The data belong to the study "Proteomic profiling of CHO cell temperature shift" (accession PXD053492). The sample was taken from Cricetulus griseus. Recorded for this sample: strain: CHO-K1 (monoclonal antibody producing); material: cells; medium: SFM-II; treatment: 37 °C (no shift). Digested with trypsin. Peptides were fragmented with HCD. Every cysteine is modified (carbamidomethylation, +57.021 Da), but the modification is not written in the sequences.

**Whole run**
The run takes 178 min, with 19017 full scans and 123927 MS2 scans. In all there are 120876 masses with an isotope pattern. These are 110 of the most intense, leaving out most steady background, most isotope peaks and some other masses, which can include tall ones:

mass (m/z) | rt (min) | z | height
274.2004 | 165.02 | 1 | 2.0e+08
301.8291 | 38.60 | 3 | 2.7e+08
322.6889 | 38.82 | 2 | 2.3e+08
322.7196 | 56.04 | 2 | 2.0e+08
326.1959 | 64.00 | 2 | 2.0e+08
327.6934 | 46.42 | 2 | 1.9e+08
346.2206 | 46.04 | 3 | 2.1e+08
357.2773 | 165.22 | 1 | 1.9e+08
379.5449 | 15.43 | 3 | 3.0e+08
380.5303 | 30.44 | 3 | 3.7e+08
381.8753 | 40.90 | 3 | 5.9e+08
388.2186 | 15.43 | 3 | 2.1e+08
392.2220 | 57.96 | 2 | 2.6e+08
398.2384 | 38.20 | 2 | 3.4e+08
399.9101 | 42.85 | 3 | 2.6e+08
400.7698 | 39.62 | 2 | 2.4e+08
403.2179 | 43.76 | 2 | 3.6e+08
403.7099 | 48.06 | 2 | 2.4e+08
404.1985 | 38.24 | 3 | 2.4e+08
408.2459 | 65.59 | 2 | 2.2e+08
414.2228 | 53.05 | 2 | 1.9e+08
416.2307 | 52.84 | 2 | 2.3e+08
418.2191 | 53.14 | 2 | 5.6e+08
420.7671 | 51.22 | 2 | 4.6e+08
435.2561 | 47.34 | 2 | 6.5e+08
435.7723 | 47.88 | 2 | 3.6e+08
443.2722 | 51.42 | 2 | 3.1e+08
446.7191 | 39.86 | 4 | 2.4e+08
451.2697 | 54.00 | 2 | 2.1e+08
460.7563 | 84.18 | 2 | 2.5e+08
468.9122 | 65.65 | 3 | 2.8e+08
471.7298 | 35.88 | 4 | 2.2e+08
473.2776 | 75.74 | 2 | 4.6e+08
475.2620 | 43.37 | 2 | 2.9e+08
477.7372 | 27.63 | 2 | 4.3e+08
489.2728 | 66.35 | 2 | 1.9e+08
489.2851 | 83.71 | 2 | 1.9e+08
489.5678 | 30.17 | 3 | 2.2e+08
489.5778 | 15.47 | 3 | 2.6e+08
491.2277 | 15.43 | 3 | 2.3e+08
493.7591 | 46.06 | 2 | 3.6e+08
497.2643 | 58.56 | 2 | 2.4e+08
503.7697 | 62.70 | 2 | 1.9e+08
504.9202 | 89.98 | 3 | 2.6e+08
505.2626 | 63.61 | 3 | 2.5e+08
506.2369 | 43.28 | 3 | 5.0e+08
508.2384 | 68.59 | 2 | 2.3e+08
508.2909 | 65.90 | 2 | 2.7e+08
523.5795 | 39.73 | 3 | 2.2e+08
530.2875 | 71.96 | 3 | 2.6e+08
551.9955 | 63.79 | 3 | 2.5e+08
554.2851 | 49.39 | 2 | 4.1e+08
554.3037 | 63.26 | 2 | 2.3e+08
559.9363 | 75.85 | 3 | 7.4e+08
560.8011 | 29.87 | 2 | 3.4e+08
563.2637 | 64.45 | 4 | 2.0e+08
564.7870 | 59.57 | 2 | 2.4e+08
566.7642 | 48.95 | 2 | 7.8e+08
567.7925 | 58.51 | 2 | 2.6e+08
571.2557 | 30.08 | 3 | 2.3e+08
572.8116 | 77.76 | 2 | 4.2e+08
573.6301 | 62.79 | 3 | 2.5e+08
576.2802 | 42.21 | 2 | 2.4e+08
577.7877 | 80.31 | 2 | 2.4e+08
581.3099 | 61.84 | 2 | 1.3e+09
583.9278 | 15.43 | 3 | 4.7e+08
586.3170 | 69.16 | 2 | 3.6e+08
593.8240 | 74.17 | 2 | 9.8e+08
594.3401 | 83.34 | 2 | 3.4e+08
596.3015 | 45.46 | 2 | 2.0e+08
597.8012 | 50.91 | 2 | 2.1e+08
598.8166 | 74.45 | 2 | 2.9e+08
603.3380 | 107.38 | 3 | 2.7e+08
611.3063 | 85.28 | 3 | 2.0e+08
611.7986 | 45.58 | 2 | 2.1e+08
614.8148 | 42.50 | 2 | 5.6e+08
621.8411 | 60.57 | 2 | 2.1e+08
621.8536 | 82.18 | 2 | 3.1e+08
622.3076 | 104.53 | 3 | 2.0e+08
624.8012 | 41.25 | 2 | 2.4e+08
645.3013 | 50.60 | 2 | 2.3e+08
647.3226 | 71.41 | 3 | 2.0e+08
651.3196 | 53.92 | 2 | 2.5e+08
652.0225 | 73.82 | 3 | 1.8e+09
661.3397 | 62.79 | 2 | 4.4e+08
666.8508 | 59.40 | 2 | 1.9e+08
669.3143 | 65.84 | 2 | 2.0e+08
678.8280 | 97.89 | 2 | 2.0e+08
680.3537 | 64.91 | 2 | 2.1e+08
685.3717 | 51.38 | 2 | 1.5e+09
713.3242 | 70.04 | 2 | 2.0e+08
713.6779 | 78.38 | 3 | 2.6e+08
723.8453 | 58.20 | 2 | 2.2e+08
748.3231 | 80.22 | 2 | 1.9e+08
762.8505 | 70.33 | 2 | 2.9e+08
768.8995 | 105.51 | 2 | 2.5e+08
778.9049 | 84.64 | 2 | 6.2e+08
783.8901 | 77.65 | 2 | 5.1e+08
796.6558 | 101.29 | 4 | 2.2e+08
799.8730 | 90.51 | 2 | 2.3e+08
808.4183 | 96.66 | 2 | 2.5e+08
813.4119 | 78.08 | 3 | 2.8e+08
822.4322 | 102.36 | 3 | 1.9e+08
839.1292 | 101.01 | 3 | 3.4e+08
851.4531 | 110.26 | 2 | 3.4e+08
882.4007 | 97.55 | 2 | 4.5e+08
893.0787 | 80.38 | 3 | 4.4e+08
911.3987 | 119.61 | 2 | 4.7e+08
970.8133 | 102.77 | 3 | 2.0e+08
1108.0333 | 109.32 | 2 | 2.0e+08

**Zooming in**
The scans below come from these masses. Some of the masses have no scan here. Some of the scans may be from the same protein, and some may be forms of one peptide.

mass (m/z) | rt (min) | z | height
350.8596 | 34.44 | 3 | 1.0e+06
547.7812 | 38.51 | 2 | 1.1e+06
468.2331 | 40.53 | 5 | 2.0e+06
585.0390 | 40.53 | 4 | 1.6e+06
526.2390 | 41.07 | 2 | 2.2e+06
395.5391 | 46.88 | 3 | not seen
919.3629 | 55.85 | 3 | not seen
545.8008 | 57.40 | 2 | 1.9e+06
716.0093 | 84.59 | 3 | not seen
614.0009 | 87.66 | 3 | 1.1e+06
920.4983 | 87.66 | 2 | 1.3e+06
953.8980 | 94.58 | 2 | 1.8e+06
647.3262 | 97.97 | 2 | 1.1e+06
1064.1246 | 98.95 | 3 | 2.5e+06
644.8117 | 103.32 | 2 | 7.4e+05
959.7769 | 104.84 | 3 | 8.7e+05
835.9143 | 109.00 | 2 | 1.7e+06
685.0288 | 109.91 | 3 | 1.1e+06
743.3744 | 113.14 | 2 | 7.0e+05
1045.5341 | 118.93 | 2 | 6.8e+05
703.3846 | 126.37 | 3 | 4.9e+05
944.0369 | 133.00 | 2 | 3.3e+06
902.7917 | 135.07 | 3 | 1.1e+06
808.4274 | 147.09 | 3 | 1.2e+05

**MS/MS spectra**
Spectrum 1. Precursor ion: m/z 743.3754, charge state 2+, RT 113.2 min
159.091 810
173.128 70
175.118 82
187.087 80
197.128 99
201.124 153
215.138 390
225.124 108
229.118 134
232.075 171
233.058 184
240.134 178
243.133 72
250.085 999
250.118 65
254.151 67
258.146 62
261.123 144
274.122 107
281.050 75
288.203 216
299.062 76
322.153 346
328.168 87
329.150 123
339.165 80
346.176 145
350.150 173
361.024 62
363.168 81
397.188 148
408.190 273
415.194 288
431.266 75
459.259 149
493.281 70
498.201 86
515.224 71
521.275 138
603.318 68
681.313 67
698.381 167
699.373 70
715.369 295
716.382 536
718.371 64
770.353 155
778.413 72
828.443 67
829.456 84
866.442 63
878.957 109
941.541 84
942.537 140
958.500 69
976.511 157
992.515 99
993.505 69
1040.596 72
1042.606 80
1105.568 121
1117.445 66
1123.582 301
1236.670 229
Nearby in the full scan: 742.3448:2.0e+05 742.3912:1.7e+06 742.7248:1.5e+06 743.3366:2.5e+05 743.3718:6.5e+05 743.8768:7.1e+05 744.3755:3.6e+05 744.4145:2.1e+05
Rank 1: EKPTFIPYFICA 0.99
Ion assignments: 250.09: y2 +CA; 363.17: y3 +I; 770.35: y6 +PYF; 258.15: b2 +EK; 603.32: b5 +PTF; 976.51: b8 +IPY; 1123.58: b9 +F; 1236.67: b10 +I; 232.08: y2-H2O; 240.13: b2-H2O; 698.38: b6-H2O; 699.37: b6-NH3; 958.50: b8-H2O; 1105.57: b9-H2O; 328.17: internal-PTF-H2O; 346.18: internal-PTF; 408.19: internal-PYF; 459.26: internal-PTFI; 521.28: internal-FIPY

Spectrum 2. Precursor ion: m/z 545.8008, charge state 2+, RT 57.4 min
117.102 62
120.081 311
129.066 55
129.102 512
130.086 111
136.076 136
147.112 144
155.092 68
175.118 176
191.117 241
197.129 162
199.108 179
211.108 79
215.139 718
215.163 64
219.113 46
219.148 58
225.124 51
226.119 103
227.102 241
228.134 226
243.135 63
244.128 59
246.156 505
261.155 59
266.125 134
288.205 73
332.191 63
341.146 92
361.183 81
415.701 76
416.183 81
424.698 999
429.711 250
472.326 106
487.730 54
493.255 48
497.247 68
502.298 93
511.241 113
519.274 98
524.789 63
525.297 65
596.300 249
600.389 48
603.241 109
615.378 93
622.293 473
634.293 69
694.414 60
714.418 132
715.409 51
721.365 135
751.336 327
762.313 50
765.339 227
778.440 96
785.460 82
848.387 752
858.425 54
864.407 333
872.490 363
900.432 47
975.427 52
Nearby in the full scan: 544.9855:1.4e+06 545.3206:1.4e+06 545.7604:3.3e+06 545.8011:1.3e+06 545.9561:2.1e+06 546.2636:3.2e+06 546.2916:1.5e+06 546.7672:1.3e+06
Rank 1: AFSANQAIIR 0.90
Ion assignments: 175.12: y1 +R; 288.21: y2 +I; 472.33: y4 +AI; 600.39: y5 +Q; 714.42: y6 +N; 785.46: y7 +A; 872.49: y8 +S; 219.11: b2 +AF; 191.12: a2; 120.08: Imm-F

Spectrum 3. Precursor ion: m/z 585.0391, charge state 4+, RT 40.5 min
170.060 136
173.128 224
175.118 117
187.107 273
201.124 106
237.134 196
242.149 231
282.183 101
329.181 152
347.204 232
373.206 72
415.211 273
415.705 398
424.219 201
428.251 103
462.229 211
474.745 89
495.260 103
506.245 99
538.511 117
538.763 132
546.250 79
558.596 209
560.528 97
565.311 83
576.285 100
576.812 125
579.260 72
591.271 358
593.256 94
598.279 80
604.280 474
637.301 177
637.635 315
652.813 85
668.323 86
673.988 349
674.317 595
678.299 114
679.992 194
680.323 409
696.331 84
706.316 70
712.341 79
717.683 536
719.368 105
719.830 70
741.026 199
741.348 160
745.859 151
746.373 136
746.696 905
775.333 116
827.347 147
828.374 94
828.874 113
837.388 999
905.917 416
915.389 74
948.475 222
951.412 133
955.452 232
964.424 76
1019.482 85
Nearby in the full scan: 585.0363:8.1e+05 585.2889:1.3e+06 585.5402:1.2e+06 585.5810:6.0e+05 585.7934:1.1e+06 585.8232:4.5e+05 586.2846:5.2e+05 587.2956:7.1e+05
Rank 1: VSLQVHPDRVDEDQKEDATR 0.99
Ion assignments: 175.12: y1 +R; 347.20: y3 +AT; 462.23: y4 +D; 591.27: y5 +E; 719.37: y6 +K; 424.22: y7(2+) +Q; 546.25: y9(2+) +ED; 837.39: y14(2+); 558.60: y14(3+); 905.92: y15(2+) +H; 604.28: y15(3+); 955.45: y16(2+) +V; 637.30: y16(3+); 1019.48: y17(2+) +Q; 679.99: y17(3+); 717.68: y18(3+) +L; 538.51: y18(4+); 746.70: y19(3+) +S; 187.11: b2 +VS; 428.25: b4 +LQ; 745.86: b13(2+); 415.21: y7-H2O(2+); 415.71: y7-NH3(2+); 828.37: y14-H2O(2+); 828.87: y14-NH3(2+); 282.18: b3-H2O; 173.13: internal-SL-CO; 201.12: internal-SL; 237.13: internal-VH; 242.15: internal-LQ; 329.18: internal-SLQ; 506.25: internal-HPDR; 538.76: y18(4+) iso1; 637.64: y16(3+) iso1; 680.32: y17(3+) iso1

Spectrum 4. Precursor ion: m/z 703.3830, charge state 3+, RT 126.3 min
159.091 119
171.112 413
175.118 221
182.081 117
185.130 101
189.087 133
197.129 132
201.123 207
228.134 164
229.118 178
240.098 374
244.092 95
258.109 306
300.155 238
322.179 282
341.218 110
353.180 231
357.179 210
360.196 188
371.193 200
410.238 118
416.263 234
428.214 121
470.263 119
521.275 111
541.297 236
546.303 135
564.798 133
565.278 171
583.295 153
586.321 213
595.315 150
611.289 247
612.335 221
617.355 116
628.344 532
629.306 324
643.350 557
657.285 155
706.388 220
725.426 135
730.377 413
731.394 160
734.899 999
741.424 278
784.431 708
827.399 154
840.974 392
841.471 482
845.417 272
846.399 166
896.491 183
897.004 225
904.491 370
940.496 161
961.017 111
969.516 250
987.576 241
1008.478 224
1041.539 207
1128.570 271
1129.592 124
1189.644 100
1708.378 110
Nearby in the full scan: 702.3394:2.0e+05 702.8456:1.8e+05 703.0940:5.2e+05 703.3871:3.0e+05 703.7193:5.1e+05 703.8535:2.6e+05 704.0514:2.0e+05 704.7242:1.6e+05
Rank 1: AVEQLVGGLLSHYLPDLQR 0.99
Ion assignments: 175.12: y1 +R; 416.26: y3 +LQ; 628.34: y5 +PD; 741.42: y6 +L; 904.49: y7 +Y; 1041.54: y8 +H; 521.28: y8(2+); 1128.57: y9 +S; 564.80: y9(2+); 706.39: y12(2+) +GLL; 734.90: y13(2+) +G; 784.43: y14(2+) +V; 840.97: y15(2+) +L; 969.52: y17(2+) +EQ; 171.11: b2 +AV; 300.16: b3 +E; 428.21: b4 +Q; 541.30: b5 +L; 612.34: y10-H2O(2+); 896.49: y16-NH3(2+); 961.02: y17-NH3(2+); 201.12: internal-LS; 228.13: internal-GGL; 229.12: internal-VE; 240.10: internal-EQ-H2O; 258.11: internal-EQ; 341.22: internal-QLV; 353.18: internal-EQL-H2O; 357.18: internal-VEQ; 371.19: internal-EQL; 470.26: internal-VEQL; 841.47: y15(2+) iso1

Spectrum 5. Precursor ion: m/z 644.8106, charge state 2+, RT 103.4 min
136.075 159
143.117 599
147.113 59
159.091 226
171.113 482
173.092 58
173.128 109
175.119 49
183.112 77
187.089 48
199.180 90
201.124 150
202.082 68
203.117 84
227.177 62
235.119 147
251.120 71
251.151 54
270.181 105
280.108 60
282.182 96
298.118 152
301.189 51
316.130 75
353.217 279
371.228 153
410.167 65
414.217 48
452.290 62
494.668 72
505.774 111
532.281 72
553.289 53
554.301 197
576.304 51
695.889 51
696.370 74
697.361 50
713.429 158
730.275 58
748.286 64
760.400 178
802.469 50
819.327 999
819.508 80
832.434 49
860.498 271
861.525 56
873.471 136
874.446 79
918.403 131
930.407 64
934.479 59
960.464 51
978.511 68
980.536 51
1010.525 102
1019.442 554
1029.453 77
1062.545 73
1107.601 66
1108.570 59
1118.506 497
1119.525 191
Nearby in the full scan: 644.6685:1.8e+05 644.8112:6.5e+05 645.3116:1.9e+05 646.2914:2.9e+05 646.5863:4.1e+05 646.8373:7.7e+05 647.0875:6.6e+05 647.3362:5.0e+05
Rank 1: GLDENHELFSK 0.30
Ion assignments: 147.11: y1 +K; 760.40: y6; 874.45: y7 +N; 1118.51: y9 +DE; 171.11: b2 +GL; 143.12: a2

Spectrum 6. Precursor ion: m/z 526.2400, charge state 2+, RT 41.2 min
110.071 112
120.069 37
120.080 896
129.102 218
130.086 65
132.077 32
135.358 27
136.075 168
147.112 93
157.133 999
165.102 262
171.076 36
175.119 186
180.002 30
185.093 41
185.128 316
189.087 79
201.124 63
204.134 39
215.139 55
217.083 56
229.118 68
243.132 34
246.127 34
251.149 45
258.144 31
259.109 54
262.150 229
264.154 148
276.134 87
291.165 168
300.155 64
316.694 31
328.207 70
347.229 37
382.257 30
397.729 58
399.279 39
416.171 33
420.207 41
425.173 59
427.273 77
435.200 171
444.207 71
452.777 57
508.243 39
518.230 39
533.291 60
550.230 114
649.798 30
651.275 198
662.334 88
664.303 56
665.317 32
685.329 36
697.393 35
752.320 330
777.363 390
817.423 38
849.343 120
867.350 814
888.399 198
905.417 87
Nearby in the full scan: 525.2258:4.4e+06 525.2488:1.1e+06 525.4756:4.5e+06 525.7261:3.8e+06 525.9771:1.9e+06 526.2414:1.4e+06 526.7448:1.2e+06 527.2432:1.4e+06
Rank 1: ALDTTDMER 0.99
Ion assignments: 175.12: y1 +R; 435.20: y3 +ME; 550.23: y4 +D; 651.28: y5 +T; 752.32: y6 +T; 867.35: y7 +D; 185.13: b2 +AL; 300.16: b3 +D; 849.34: y7-H2O; 425.17: y7-H2O(2+); 157.13: a2; 189.09: internal-DT-CO; 201.12: internal-LD-CO; 217.08: internal-DT; 229.12: internal-LD
Probable co-eluting peptide: FQDELESGK, 2+, precursor 526.75. Ions: 147.11: y1; 204.13: y2; 276.13: b2; 291.17: y3; 420.21: y4; 533.29: y5; 662.33: y6; 777.36: y7; 905.42: y8

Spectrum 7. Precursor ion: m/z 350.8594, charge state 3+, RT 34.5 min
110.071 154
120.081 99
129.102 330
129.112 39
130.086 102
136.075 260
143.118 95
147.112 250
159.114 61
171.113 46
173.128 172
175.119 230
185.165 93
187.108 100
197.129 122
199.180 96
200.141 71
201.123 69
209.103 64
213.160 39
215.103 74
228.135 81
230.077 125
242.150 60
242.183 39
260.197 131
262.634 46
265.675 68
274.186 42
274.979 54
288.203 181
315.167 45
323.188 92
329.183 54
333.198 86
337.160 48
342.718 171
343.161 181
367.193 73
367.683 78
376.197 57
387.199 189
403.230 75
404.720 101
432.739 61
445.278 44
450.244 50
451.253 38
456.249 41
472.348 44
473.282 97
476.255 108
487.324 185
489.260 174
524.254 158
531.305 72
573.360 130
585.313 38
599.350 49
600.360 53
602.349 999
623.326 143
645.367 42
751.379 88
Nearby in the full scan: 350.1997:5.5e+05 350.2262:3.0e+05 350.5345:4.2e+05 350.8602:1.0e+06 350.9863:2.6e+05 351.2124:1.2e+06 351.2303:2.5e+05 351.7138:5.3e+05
Against scan 3, this peptide measures about 1286.57 Da lighter. Shared peaks include that scan's b2 and y1. Moved by the same mass, divided by the ion's charge: scan 3's y15(2+) to 262.63 (y4(2+) here), y17(2+) to 376.20 (y6(2+) here).
Rank 1: VSLQVHPDR 0.99
Ion assignments: 175.12: y1 +R; 387.20: y3 +PD; 524.25: y4 +H; 262.63: y4(2+); 623.33: y5 +V; 751.38: y6 +Q; 376.20: y6(2+); 432.74: y7(2+) +L; 476.26: y8(2+) +S; 187.11: b2 +VS; 367.19: y6-H2O(2+); 367.68: y6-NH3(2+); 159.11: a2; 329.18: internal-SLQ; 110.07: Imm-H; 129.11: Imm-R

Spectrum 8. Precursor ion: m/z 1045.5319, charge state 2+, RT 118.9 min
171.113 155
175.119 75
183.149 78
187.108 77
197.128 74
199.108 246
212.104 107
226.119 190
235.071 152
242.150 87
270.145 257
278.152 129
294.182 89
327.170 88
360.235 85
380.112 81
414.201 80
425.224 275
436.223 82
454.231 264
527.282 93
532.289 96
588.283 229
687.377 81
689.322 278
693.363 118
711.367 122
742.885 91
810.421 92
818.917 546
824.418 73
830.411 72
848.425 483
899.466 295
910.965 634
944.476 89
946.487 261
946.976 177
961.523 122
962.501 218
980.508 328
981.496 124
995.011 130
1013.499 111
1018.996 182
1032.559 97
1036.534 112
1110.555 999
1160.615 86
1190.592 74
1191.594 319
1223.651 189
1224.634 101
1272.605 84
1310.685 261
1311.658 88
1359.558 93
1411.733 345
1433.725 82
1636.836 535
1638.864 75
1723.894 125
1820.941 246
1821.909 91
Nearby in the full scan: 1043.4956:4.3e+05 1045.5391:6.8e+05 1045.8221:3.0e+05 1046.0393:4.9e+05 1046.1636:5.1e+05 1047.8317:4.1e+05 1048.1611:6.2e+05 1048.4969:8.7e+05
Rank 1: TPAPSPQTSLPNPITYFMK 0.99
Ion assignments: 278.15: y2 +MK; 425.22: y3 +F; 588.28: y4 +Y; 689.32: y5 +T; 899.47: y7 +PI; 1013.50: y8 +N; 1110.56: y9 +P; 1223.65: y10 +L; 1310.69: y11 +S; 1411.73: y12 +T; 1636.84: y14 +PQ; 818.92: y14(2+); 1723.89: y15 +S; 1820.94: y16 +P; 910.97: y16(2+); 946.49: y17(2+) +A; 995.01: y18(2+) +P; 199.11: b2 +TP; 270.15: b3 +A; 454.23: b5 +PS; 980.51: b10; 1191.59: b12 +PN; 810.42: y14-NH3(2+); 436.22: b5-H2O; 962.50: b10-H2O; 171.11: a2; 242.15: a3; 1036.53: parent-H2O(2+); 212.10: internal-PN; 226.12: internal-PQ; 414.20: internal-SPQT; 527.28: internal-PQTSL

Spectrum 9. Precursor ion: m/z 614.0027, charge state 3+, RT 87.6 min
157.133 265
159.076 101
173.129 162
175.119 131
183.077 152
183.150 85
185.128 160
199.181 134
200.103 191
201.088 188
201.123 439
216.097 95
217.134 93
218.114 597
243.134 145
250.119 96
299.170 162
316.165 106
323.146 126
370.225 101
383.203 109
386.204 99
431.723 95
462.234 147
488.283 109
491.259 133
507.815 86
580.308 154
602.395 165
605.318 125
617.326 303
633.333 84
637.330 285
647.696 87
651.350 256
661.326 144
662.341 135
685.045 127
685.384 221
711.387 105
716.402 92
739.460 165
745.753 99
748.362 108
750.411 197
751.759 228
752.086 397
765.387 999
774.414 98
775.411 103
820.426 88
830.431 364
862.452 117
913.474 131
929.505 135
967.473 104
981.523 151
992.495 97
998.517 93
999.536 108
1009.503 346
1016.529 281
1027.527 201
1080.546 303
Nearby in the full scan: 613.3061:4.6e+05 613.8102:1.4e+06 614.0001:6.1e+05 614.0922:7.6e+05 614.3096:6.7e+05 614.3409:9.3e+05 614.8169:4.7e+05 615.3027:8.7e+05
Rank 1: ALNALNNLSVNVENQVK 0.99
Ion assignments: 488.28: y4; 617.33: y5 +E; 716.40: y6 +V; 830.43: y7 +N; 929.51: y8 +V; 1016.53: y9 +S; 185.13: b2 +AL; 299.17: b3 +N; 711.39: b7; 998.52: y9-H2O; 580.31: b6-NH3; 157.13: a2
Probable co-eluting peptide: VTNYIFDSLR, 2+, precursor 614.32. Ions: 175.12: y1; 201.12: b2; 637.33: y5; 750.41: y6; 913.47: y7; 1027.53: y8

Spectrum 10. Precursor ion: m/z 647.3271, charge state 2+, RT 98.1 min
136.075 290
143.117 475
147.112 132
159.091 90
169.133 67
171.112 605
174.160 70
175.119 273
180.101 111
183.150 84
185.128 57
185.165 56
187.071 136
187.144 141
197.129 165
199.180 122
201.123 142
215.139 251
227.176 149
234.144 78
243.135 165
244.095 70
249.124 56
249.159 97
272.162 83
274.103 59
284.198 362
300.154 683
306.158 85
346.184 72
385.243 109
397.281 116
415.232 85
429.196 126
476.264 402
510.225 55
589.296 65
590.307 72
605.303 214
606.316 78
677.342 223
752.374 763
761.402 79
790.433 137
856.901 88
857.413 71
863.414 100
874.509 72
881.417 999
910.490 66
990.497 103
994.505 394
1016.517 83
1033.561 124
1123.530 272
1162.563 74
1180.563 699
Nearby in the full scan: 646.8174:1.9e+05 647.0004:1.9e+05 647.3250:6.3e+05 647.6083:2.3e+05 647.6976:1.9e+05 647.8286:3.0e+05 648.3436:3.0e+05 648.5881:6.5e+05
Rank 1: IGEIEFEGLMR 0.99
Ion assignments: 175.12: y1 +R; 306.16: y2 +M; 476.26: y4 +GL; 605.30: y5 +E; 752.37: y6 +F; 881.42: y7 +E; 994.51: y8 +I; 1180.56: y10 +GE; 171.11: b2 +IG; 300.15: b3 +E; 1162.56: y10-H2O; 143.12: a2; 272.16: a3; 187.07: internal-GE; 215.14: internal-EI-CO; 243.14: internal-EI; 429.20: internal-GEIE

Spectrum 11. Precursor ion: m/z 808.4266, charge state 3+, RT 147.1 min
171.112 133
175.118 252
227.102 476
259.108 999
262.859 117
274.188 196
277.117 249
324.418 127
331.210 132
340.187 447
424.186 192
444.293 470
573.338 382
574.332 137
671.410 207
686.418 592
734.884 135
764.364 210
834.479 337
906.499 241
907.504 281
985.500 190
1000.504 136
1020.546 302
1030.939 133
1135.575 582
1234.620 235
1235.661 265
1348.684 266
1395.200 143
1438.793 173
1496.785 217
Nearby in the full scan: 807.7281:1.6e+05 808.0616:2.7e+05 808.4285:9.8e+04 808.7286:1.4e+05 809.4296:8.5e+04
Rank 1: LLELCEQVFGTADLYQVLGVR 0.90
Ion assignments: 175.12: y1 +R; 274.19: y2 +V; 331.21: y3 +G; 444.29: y4 +L; 671.41: y6 +QV; 834.48: y7 +Y; 1438.79: y13; 985.50: b8

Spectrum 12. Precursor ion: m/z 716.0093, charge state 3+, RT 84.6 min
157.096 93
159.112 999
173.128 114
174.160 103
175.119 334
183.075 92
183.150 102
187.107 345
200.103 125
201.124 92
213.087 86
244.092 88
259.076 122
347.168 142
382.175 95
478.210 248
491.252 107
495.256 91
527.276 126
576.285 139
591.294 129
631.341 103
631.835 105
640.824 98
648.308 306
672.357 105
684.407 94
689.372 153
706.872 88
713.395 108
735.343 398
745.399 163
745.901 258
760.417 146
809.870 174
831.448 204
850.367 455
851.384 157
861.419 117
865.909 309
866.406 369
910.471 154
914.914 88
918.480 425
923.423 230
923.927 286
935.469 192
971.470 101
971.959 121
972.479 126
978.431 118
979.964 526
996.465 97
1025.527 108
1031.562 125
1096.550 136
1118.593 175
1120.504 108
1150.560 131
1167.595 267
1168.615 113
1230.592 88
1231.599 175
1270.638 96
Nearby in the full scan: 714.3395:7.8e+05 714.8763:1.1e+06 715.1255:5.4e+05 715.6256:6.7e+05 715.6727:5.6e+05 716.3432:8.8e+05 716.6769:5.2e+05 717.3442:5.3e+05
Rank 1: SVIDLRPEDAAQDSGIMGDR with an M+1 precursor 0.99
Ion assignments: 175.12: y1 +R; 347.17: y3 +GD; 478.21: y4 +M; 591.29: y5 +I; 648.31: y6 +G; 735.34: y7 +S; 850.37: y8 +D; 978.43: y9 +Q; 1120.50: y11 +AA; 865.91: y16(2+); 923.42: y17(2+) +D; 979.96: y18(2+) +I; 187.11: b2 +SV; 684.41: b6; 1025.53: b9 +PED; 1096.55: b10 +A; 1167.60: b11 +A; 914.91: y17-NH3(2+); 1150.56: b11-NH3; 159.11: a2; 200.10: internal-AQ; 244.09: internal-QD; 866.41: y16(2+) iso1; 923.93: y17(2+) iso1

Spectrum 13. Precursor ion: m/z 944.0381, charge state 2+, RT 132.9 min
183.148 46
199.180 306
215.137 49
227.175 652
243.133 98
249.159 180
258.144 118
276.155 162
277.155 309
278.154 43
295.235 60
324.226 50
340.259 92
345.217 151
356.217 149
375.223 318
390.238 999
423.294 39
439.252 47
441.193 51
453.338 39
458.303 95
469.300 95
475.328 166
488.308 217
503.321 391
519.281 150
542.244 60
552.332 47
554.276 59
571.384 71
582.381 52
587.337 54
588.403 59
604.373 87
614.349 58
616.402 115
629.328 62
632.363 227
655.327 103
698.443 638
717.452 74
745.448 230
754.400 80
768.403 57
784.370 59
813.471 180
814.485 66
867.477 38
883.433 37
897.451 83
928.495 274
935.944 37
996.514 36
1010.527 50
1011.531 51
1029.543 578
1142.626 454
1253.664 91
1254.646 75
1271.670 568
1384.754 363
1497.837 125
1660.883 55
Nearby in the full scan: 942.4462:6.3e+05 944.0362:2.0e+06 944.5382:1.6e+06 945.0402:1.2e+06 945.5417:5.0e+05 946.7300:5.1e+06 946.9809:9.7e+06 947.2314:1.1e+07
Rank 1: LLYLLELTDDPIIVEK 0.99
Ion assignments: 276.16: y2 +EK; 375.22: y3 +V; 488.31: y4 +I; 698.44: y6 +PI; 813.47: y7 +D; 928.50: y8 +D; 1029.54: y9 +T; 1142.63: y10 +L; 1271.67: y11 +E; 1384.75: y12 +L; 1497.84: y13 +L; 227.18: b2 +LL; 390.24: b3 +Y; 503.32: b4 +L; 616.40: b5 +L; 745.45: b6 +E; 258.14: y2-H2O; 1011.53: y9-H2O; 1253.66: y11-H2O; 1254.65: y11-NH3; 199.18: a2; 475.33: a4; 717.45: a6; 215.14: internal-LT; 243.13: internal-LE; 249.16: internal-LY-CO; 277.16: internal-LY; 324.23: internal-PII; 356.22: internal-LLE; 423.29: internal-PIIV; 439.25: internal-DPII; 469.30: internal-LLEL; 519.28: internal-YLLE

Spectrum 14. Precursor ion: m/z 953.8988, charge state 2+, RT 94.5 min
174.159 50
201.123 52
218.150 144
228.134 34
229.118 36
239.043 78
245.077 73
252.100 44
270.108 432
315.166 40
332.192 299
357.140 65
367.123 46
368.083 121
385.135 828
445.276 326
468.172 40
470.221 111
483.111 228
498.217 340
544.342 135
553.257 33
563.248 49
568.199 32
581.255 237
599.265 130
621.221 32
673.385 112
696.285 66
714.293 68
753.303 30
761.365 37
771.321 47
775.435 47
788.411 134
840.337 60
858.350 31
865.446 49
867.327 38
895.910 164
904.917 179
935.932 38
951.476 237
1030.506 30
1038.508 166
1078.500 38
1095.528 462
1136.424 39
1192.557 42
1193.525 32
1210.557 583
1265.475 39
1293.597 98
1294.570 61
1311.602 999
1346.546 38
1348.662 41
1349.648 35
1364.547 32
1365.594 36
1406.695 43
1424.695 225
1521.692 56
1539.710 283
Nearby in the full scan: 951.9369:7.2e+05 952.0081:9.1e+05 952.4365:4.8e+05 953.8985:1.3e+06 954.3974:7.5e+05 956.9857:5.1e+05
Rank 1: S[+79.9663]AEDLTDGSYDEVLNAK 0.95
Ion assignments: 218.15: y2 +AK; 332.19: y3 +N; 445.28: y4 +L; 544.34: y5 +V; 673.39: y6 +E; 788.41: y7 +D; 951.48: y8 +Y; 1038.51: y9 +S; 1095.53: y10 +G; 1210.56: y11 +D; 1311.60: y12 +T; 1424.70: y13 +L; 1539.71: y14 +D; 239.04: b2 +S[+79.9663]A; 368.08: b3 +E; 483.11: b4 +D; 201.12: y2-NH3; 315.17: y3-NH3; 1078.50: y10-NH3; 1193.53: y11-NH3; 1293.60: y12-H2O; 1294.57: y12-NH3; 1521.69: y14-H2O; 270.11: b3-H3PO4; 385.14: b4-H3PO4; 498.22: b5-H3PO4; 599.27: b6-H3PO4; 714.29: b7-H3PO4; 771.32: b8-H3PO4; 858.35: b9-H3PO4; 1136.42: b11-H3PO4; 1265.48: b12-H3PO4; 1364.55: b13-H3PO4; 904.92: parent-H3PO4(2+); 228.13: internal-LN; 229.12: internal-DL; 245.08: internal-ED

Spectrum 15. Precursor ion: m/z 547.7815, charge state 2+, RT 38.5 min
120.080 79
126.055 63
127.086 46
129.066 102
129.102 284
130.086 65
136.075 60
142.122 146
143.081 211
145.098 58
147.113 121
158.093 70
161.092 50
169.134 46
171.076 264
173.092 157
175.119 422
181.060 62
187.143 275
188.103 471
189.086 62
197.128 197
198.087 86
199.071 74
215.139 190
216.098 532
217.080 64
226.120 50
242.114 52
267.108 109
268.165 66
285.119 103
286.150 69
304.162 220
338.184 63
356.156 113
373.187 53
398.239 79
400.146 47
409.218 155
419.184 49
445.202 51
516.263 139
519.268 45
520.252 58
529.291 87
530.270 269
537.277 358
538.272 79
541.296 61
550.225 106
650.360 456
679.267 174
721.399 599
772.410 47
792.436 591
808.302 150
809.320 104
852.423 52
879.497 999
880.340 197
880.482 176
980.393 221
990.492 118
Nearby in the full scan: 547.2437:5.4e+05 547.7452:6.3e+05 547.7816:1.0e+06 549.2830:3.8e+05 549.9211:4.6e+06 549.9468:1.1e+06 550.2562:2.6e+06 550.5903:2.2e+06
Rank 1: NTSAAIQAYR 0.99
Ion assignments: 175.12: y1 +R; 338.18: y2 +Y; 409.22: y3 +A; 537.28: y4 +Q; 650.36: y5 +I; 721.40: y6 +A; 792.44: y7 +A; 216.10: b2 +NT; 445.20: b5 +SAA; 158.09: y1-NH3; 519.27: y4-H2O; 520.25: y4-NH3; 198.09: b2-H2O; 199.07: b2-NH3; 285.12: b3-H2O; 356.16: b4-H2O; 188.10: a2; 143.08: internal-AA; 161.09: internal-TS-CO; 171.08: internal-TS-H2O; 189.09: internal-TS; 136.08: Imm-Y

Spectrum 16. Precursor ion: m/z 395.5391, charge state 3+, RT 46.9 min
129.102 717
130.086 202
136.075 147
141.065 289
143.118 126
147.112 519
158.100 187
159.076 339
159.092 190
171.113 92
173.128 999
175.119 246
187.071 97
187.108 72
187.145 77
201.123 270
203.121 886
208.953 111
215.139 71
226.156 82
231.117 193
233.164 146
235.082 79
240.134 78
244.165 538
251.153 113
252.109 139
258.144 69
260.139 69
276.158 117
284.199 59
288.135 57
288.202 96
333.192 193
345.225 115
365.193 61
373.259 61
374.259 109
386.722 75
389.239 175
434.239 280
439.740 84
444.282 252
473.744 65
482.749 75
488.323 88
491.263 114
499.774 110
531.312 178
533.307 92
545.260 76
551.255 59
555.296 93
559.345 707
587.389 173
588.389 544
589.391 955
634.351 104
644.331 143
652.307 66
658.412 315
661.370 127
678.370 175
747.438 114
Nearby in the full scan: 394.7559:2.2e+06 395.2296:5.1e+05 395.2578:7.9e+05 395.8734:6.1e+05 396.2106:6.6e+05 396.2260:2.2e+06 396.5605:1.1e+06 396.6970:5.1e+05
Rank 1: GENHLTVTWK 0.99
Ion assignments: 147.11: y1 +K; 333.19: y2 +W; 434.24: y3 +T; 533.31: y4 +V; 634.35: y5 +T; 747.44: y6 +L; 499.77: y8(2+) +NH; 187.07: b2 +GE; 551.26: b5 +NHL; 652.31: b6 +T; 129.10: y1-H2O; 130.09: y1-NH3; 491.26: y8-NH3(2+); 159.08: a2; 159.09: Imm-W

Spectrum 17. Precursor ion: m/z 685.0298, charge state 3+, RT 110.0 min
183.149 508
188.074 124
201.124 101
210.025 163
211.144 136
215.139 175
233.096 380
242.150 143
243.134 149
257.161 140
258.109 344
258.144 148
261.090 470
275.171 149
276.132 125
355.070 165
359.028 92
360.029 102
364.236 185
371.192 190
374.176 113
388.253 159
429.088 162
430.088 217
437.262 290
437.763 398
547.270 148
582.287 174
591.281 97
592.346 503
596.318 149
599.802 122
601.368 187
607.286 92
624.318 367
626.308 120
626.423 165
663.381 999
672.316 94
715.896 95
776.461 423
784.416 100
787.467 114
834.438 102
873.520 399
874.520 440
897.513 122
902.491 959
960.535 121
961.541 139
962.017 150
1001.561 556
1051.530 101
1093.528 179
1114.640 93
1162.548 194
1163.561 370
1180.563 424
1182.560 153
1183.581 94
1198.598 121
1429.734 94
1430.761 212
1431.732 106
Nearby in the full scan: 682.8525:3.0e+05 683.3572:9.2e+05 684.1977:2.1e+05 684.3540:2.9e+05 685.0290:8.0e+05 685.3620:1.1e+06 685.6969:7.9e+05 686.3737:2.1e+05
Rank 1: MELLHPLGSDSPIAGFLQK 0.99
Ion assignments: 275.17: y2 +QK; 388.25: y3 +L; 592.35: y5 +GF; 663.38: y6 +A; 776.46: y7 +I; 873.52: y8 +P; 437.26: y8(2+); 960.54: y9 +S; 261.09: b2 +ME; 374.18: b3 +L; 624.32: b5 +LH; 834.44: b7 +PL; 1093.53: b10 +GSD; 547.27: b10(2+); 1180.56: b11 +S; 257.16: y2-H2O; 258.14: y2-NH3; 1162.55: b11-H2O; 233.10: a2; 596.32: a5; 242.15: internal-IAG; 276.13: internal-AGF; 364.24: internal-LLH; 874.52: y8 iso1; 961.54: y9 iso1

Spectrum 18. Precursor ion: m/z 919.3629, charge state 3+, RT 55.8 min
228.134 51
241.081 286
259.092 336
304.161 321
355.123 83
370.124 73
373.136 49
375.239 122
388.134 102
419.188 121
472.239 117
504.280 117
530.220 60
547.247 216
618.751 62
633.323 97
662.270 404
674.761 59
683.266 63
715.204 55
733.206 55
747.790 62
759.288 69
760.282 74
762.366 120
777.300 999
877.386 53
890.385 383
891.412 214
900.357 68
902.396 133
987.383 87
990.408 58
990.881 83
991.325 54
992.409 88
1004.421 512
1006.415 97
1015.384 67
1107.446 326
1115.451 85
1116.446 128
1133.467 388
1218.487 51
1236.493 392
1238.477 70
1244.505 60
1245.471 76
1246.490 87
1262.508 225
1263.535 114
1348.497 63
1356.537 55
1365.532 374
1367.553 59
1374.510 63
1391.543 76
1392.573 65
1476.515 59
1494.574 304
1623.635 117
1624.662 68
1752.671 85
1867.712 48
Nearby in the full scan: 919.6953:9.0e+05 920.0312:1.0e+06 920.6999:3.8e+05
Rank 1: KFVEEEDDDEEEEENLDDQDER 0.99
Ion assignments: 304.16: y2 +ER; 419.19: y3 +D; 547.25: y4 +Q; 662.27: y5 +D; 777.30: y6 +D; 890.39: y7 +L; 1004.42: y8 +N; 1133.47: y9 +E; 1262.51: y10 +E; 1391.54: y11 +E; 375.24: b3 +KFV; 504.28: b4 +E; 633.32: b5 +E; 762.37: b6 +E; 877.39: b7 +D; 992.41: b8 +D; 1107.45: b9 +D; 1236.49: b10 +E; 618.75: b10(2+); 1365.53: b11 +E; 683.27: b11(2+); 1494.57: b12 +E; 747.79: b12(2+); 1623.64: b13 +E; 1752.67: b14 +E; 990.41: b16(2+) +NL; 530.22: y4-NH3; 759.29: y6-H2O; 760.28: y6-NH3; 1115.45: y9-H2O; 1116.45: y9-NH3; 1244.51: y10-H2O; 1245.47: y10-NH3; 1374.51: y11-NH3; 1218.49: b10-H2O; 1348.50: b11-NH3; 674.76: b11-NH3(2+); 228.13: internal-NL; 241.08: internal-EE-H2O; 259.09: internal-EE; 355.12: internal-EEN-H2O; 370.12: internal-EEE-H2O; 373.14: internal-EEN; 388.13: internal-EEE

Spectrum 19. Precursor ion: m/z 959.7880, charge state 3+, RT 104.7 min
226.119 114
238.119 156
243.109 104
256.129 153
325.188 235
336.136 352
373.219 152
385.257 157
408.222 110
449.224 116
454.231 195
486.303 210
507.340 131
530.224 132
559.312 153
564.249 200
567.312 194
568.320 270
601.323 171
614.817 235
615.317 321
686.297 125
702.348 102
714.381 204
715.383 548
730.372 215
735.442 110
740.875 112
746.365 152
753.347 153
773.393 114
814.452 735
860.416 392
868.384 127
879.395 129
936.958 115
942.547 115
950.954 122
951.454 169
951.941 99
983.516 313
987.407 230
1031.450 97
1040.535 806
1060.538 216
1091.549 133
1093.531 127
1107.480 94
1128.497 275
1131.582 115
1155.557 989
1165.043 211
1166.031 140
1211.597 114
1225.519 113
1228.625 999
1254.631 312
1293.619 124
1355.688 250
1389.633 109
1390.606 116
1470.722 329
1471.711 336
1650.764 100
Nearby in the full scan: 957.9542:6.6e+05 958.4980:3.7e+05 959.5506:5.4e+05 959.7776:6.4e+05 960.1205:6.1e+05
Rank 1: NQGETPSGDTPGTFFLPASLSANNTPTR 0.90
Ion assignments: 373.22: y3 +PTR; 702.35: y6 +NNT; 773.39: y7 +A; 860.42: y8 +S; 1060.54: y10 +SL; 1131.58: y11 +A; 1228.63: y12 +P; 614.82: y12(2+); 243.11: b2 +NQ; 530.22: b5 +GET; 987.41: b10; 1211.60: y12-NH3; 1225.52: b13-NH3; 238.12: internal-TPG-H2O; 256.13: internal-TPG; 615.32: y12(2+) iso1

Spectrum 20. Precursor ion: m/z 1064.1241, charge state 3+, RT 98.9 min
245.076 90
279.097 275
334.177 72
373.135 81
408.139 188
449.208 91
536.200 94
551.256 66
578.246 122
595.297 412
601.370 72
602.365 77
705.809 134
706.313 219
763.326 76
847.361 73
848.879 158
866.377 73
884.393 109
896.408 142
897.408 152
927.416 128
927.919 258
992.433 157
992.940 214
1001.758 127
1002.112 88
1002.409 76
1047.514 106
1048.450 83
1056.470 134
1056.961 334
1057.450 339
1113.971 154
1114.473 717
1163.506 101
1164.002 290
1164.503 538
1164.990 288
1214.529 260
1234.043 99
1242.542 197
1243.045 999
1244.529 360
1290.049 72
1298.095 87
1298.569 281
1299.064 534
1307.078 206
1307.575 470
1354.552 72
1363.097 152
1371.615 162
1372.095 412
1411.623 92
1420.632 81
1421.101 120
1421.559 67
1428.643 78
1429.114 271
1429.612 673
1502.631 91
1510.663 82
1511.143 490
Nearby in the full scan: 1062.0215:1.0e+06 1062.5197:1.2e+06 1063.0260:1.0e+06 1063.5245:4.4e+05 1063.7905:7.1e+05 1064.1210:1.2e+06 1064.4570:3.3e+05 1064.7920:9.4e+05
Rank 1: AVYDEQGTVDEESAGLDQ[+0.9840]DRDWDAYWR 0.85
Ion assignments: 595.30: y4; 896.41: y6 +WD; 1411.62: y10; 848.88: y13(2+) +GLD; 884.39: y14(2+) +A; 927.92: y15(2+) +S; 992.43: y16(2+) +E; 1056.96: y17(2+) +E; 1114.47: y18(2+) +D; 1164.00: y19(2+) +V; 1214.53: y20(2+) +T; 1243.05: y21(2+) +G; 1307.08: y22(2+) +Q; 1371.62: y23(2+) +E; 1429.11: y24(2+) +D; 1510.66: y25(2+) +Y; 334.18: b3 +AVY; 449.21: b4 +D; 578.25: b5 +E; 706.31: b6 +Q; 763.33: b7 +G; 1048.45: y17-NH3(2+); 1234.04: y21-H2O(2+); 1298.57: y22-NH3(2+); 1363.10: y23-NH3(2+); 847.36: b8-NH3; 1290.05: b23-NH3(2+); 536.20: internal-YDEQ; 897.41: y6 iso1; 992.94: y16(2+) iso1; 1164.50: y19(2+) iso1; 1299.06: y22-NH3(2+) iso1; 1307.58: y22(2+) iso1; 1429.61: y24(2+) iso1

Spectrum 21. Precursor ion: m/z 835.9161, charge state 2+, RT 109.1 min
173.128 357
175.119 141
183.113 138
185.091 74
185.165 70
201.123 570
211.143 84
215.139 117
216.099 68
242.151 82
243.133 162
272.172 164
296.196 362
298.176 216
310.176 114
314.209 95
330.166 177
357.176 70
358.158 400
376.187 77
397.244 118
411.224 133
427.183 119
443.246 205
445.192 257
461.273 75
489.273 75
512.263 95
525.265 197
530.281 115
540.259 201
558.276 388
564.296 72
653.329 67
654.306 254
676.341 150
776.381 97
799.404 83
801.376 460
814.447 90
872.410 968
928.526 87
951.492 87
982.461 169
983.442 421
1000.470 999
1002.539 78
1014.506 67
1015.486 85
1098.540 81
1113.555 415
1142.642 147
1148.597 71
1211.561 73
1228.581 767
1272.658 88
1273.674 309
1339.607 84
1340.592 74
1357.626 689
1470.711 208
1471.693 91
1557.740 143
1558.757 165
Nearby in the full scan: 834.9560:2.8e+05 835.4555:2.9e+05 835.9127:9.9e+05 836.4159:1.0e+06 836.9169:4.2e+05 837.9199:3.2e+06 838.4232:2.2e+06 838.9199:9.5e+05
Rank 1: ISLEDIQAFENTYK 0.99
Ion assignments: 310.18: y2 +YK; 411.22: y3 +T; 525.27: y4 +N; 654.31: y5 +E; 801.38: y6 +F; 872.41: y7 +A; 1000.47: y8 +Q; 1113.56: y9 +I; 1228.58: y10 +D; 1357.63: y11 +E; 1470.71: y12 +L; 1557.74: y13 +S; 201.12: b2 +IS; 314.21: b3 +L; 443.25: b4 +E; 558.28: b5 +D; 982.46: y8-H2O; 983.44: y8-NH3; 1211.56: y10-NH3; 1339.61: y11-H2O; 1340.59: y11-NH3; 183.11: b2-H2O; 296.20: b3-H2O; 540.26: b5-H2O; 173.13: a2; 530.28: a5; 215.14: internal-LE-CO; 216.10: internal-NT; 242.15: internal-IQ; 243.13: internal-LE; 330.17: internal-SLE; 357.18: internal-DIQ; 358.16: internal-LED; 445.19: internal-SLED; 1558.76: y13 iso1

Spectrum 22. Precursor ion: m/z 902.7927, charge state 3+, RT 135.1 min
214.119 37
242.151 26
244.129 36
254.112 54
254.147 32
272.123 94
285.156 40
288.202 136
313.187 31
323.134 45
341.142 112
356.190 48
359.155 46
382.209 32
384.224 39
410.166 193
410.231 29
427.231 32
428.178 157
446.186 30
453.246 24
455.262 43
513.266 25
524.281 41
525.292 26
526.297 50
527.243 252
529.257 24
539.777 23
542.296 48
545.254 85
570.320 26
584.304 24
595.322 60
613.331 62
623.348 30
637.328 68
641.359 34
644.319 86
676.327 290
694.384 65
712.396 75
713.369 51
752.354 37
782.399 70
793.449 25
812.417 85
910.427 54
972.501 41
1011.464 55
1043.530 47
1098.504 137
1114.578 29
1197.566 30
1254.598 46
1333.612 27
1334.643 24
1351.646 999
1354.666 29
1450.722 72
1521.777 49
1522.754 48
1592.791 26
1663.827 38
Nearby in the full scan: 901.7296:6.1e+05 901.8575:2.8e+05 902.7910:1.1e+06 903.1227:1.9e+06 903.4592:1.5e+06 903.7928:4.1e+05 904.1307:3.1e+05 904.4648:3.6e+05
Rank 1: [+42.0106]-AASSSVVSVAAAAAAVPGVSTSADFSDLR 0.99
Ion assignments: 288.20: y2 +LR; 637.33: y5 +FSD; 752.35: y6 +D; 910.43: y8 +SA; 1011.46: y9 +T; 1098.50: y10 +S; 1197.57: y11 +V; 1254.60: y12 +G; 1351.65: y13 +P; 676.33: y13(2+); 1450.72: y14 +V; 1592.79: y16 +AA; 1663.83: y17 +A; 272.12: b3 +[+42.0106]-AAS; 359.16: b4 +S; 446.19: b5 +S; 545.25: b6 +V; 644.32: b7 +V; 972.50: b11; 1043.53: b12 +A; 1114.58: b13 +A; 1333.61: y13-H2O; 254.11: b3-H2O; 341.14: b4-H2O; 428.18: b5-H2O; 527.24: b6-H2O; 812.42: b9-H2O; 244.13: a3; 214.12: internal-AAA; 242.15: internal-VAA; 254.15: internal-VPG; 285.16: internal-AAAA; 313.19: internal-VAAA; 529.26: internal-PGVSTS

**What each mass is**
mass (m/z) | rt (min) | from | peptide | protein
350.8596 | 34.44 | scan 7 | VSLQVHPDR | Dnajc9
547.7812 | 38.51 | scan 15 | NTSAAIQAYR | Cell division cycle protein 23 homolog (A0A8C2MG62)
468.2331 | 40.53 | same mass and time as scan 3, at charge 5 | VSLQVHPDRVDEDQKEDATR | Dnajc9
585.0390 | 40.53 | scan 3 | VSLQVHPDRVDEDQKEDATR | Dnajc9
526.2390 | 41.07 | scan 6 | ALDTTDMER | Supt6h
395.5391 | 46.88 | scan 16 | GENHLTVTWK | Supt6h
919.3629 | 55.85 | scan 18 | KFVEEEDDDEEEEENLDDQDER | Supt6h
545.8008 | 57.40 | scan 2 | AFSANQAIIR | Armc10
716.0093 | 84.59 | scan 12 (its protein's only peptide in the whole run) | SVIDLRPEDAAQDSGIMGDR with an M+1 precursor | Sytl4 (rests on one peptide)
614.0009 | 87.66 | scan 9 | ALNALNNLSVNVENQVK | Armc10
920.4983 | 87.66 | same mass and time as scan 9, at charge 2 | ALNALNNLSVNVENQVK | Armc10
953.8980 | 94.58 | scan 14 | S[+79.9663]AEDLTDGSYDEVLNAK | Armc10
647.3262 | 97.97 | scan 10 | IGEIEFEGLMR | Gamma-adducin (G3IMN3)
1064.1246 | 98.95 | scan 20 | AVYDEQGTVDEESAGLDQ[+0.9840]DRDWDAYWR | Dnajc9
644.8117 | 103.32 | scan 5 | GLDENHELFSK (only a guess) | Gamma-adducin (G3IMN3), if the peptide is right
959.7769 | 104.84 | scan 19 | NQGETPSGDTPGTFFLPASLSANNTPTR | Cell division cycle protein 23 homolog (A0A8C2MG62)
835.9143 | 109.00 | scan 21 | ISLEDIQAFENTYK | Dnajc9
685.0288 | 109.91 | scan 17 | MELLHPLGSDSPIAGFLQK | Mcee
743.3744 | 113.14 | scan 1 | EKPTFIPYFICA | Supt6h
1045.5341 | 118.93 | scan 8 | TPAPSPQTSLPNPITYFMK | Ndufb10
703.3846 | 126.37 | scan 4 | AVEQLVGGLLSHYLPDLQR | Bloc1s6
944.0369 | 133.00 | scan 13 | LLYLLELTDDPIIVEK | Armc10
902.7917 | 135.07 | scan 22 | [+42.0106]-AASSSVVSVAAAAAAVPGVSTSADFSDLR | Cell division cycle protein 23 homolog (A0A8C2MG62)
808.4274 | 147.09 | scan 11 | LLELCEQVFGTADLYQVLGVR | Dnajc9

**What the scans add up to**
- Scans 1, 6, 16 and 18: 4 peptides of Transcription elongation factor SPT6 (Supt6h, G3IGH6). These scans cover residues 29-50, 441-449, 1362-1371 and 1452-1463 of its 1725 residues.
- Scans 2, 9, 13 and 14: 4 peptides of Armadillo repeat containing 10 (Armc10, A0A8C2MY30). These scans cover residues 43-59, 64-79, 89-98 and 121-137 of its 306 residues.
- Scans 3, 7, 11, 20 and 21: 5 peptides of DnaJ homolog subfamily C member 9 (Dnajc9, A0A8C2LBF6). These scans cover residues 3-23, 38-57, 76-102 and 108-121 of its 258 residues.
- Scans 15, 19 and 22: 3 peptides of Cell division cycle protein 23 homolog (A0A8C2MG62). These scans cover residues 20-48, 398-407 and 576-603 of its 615 residues.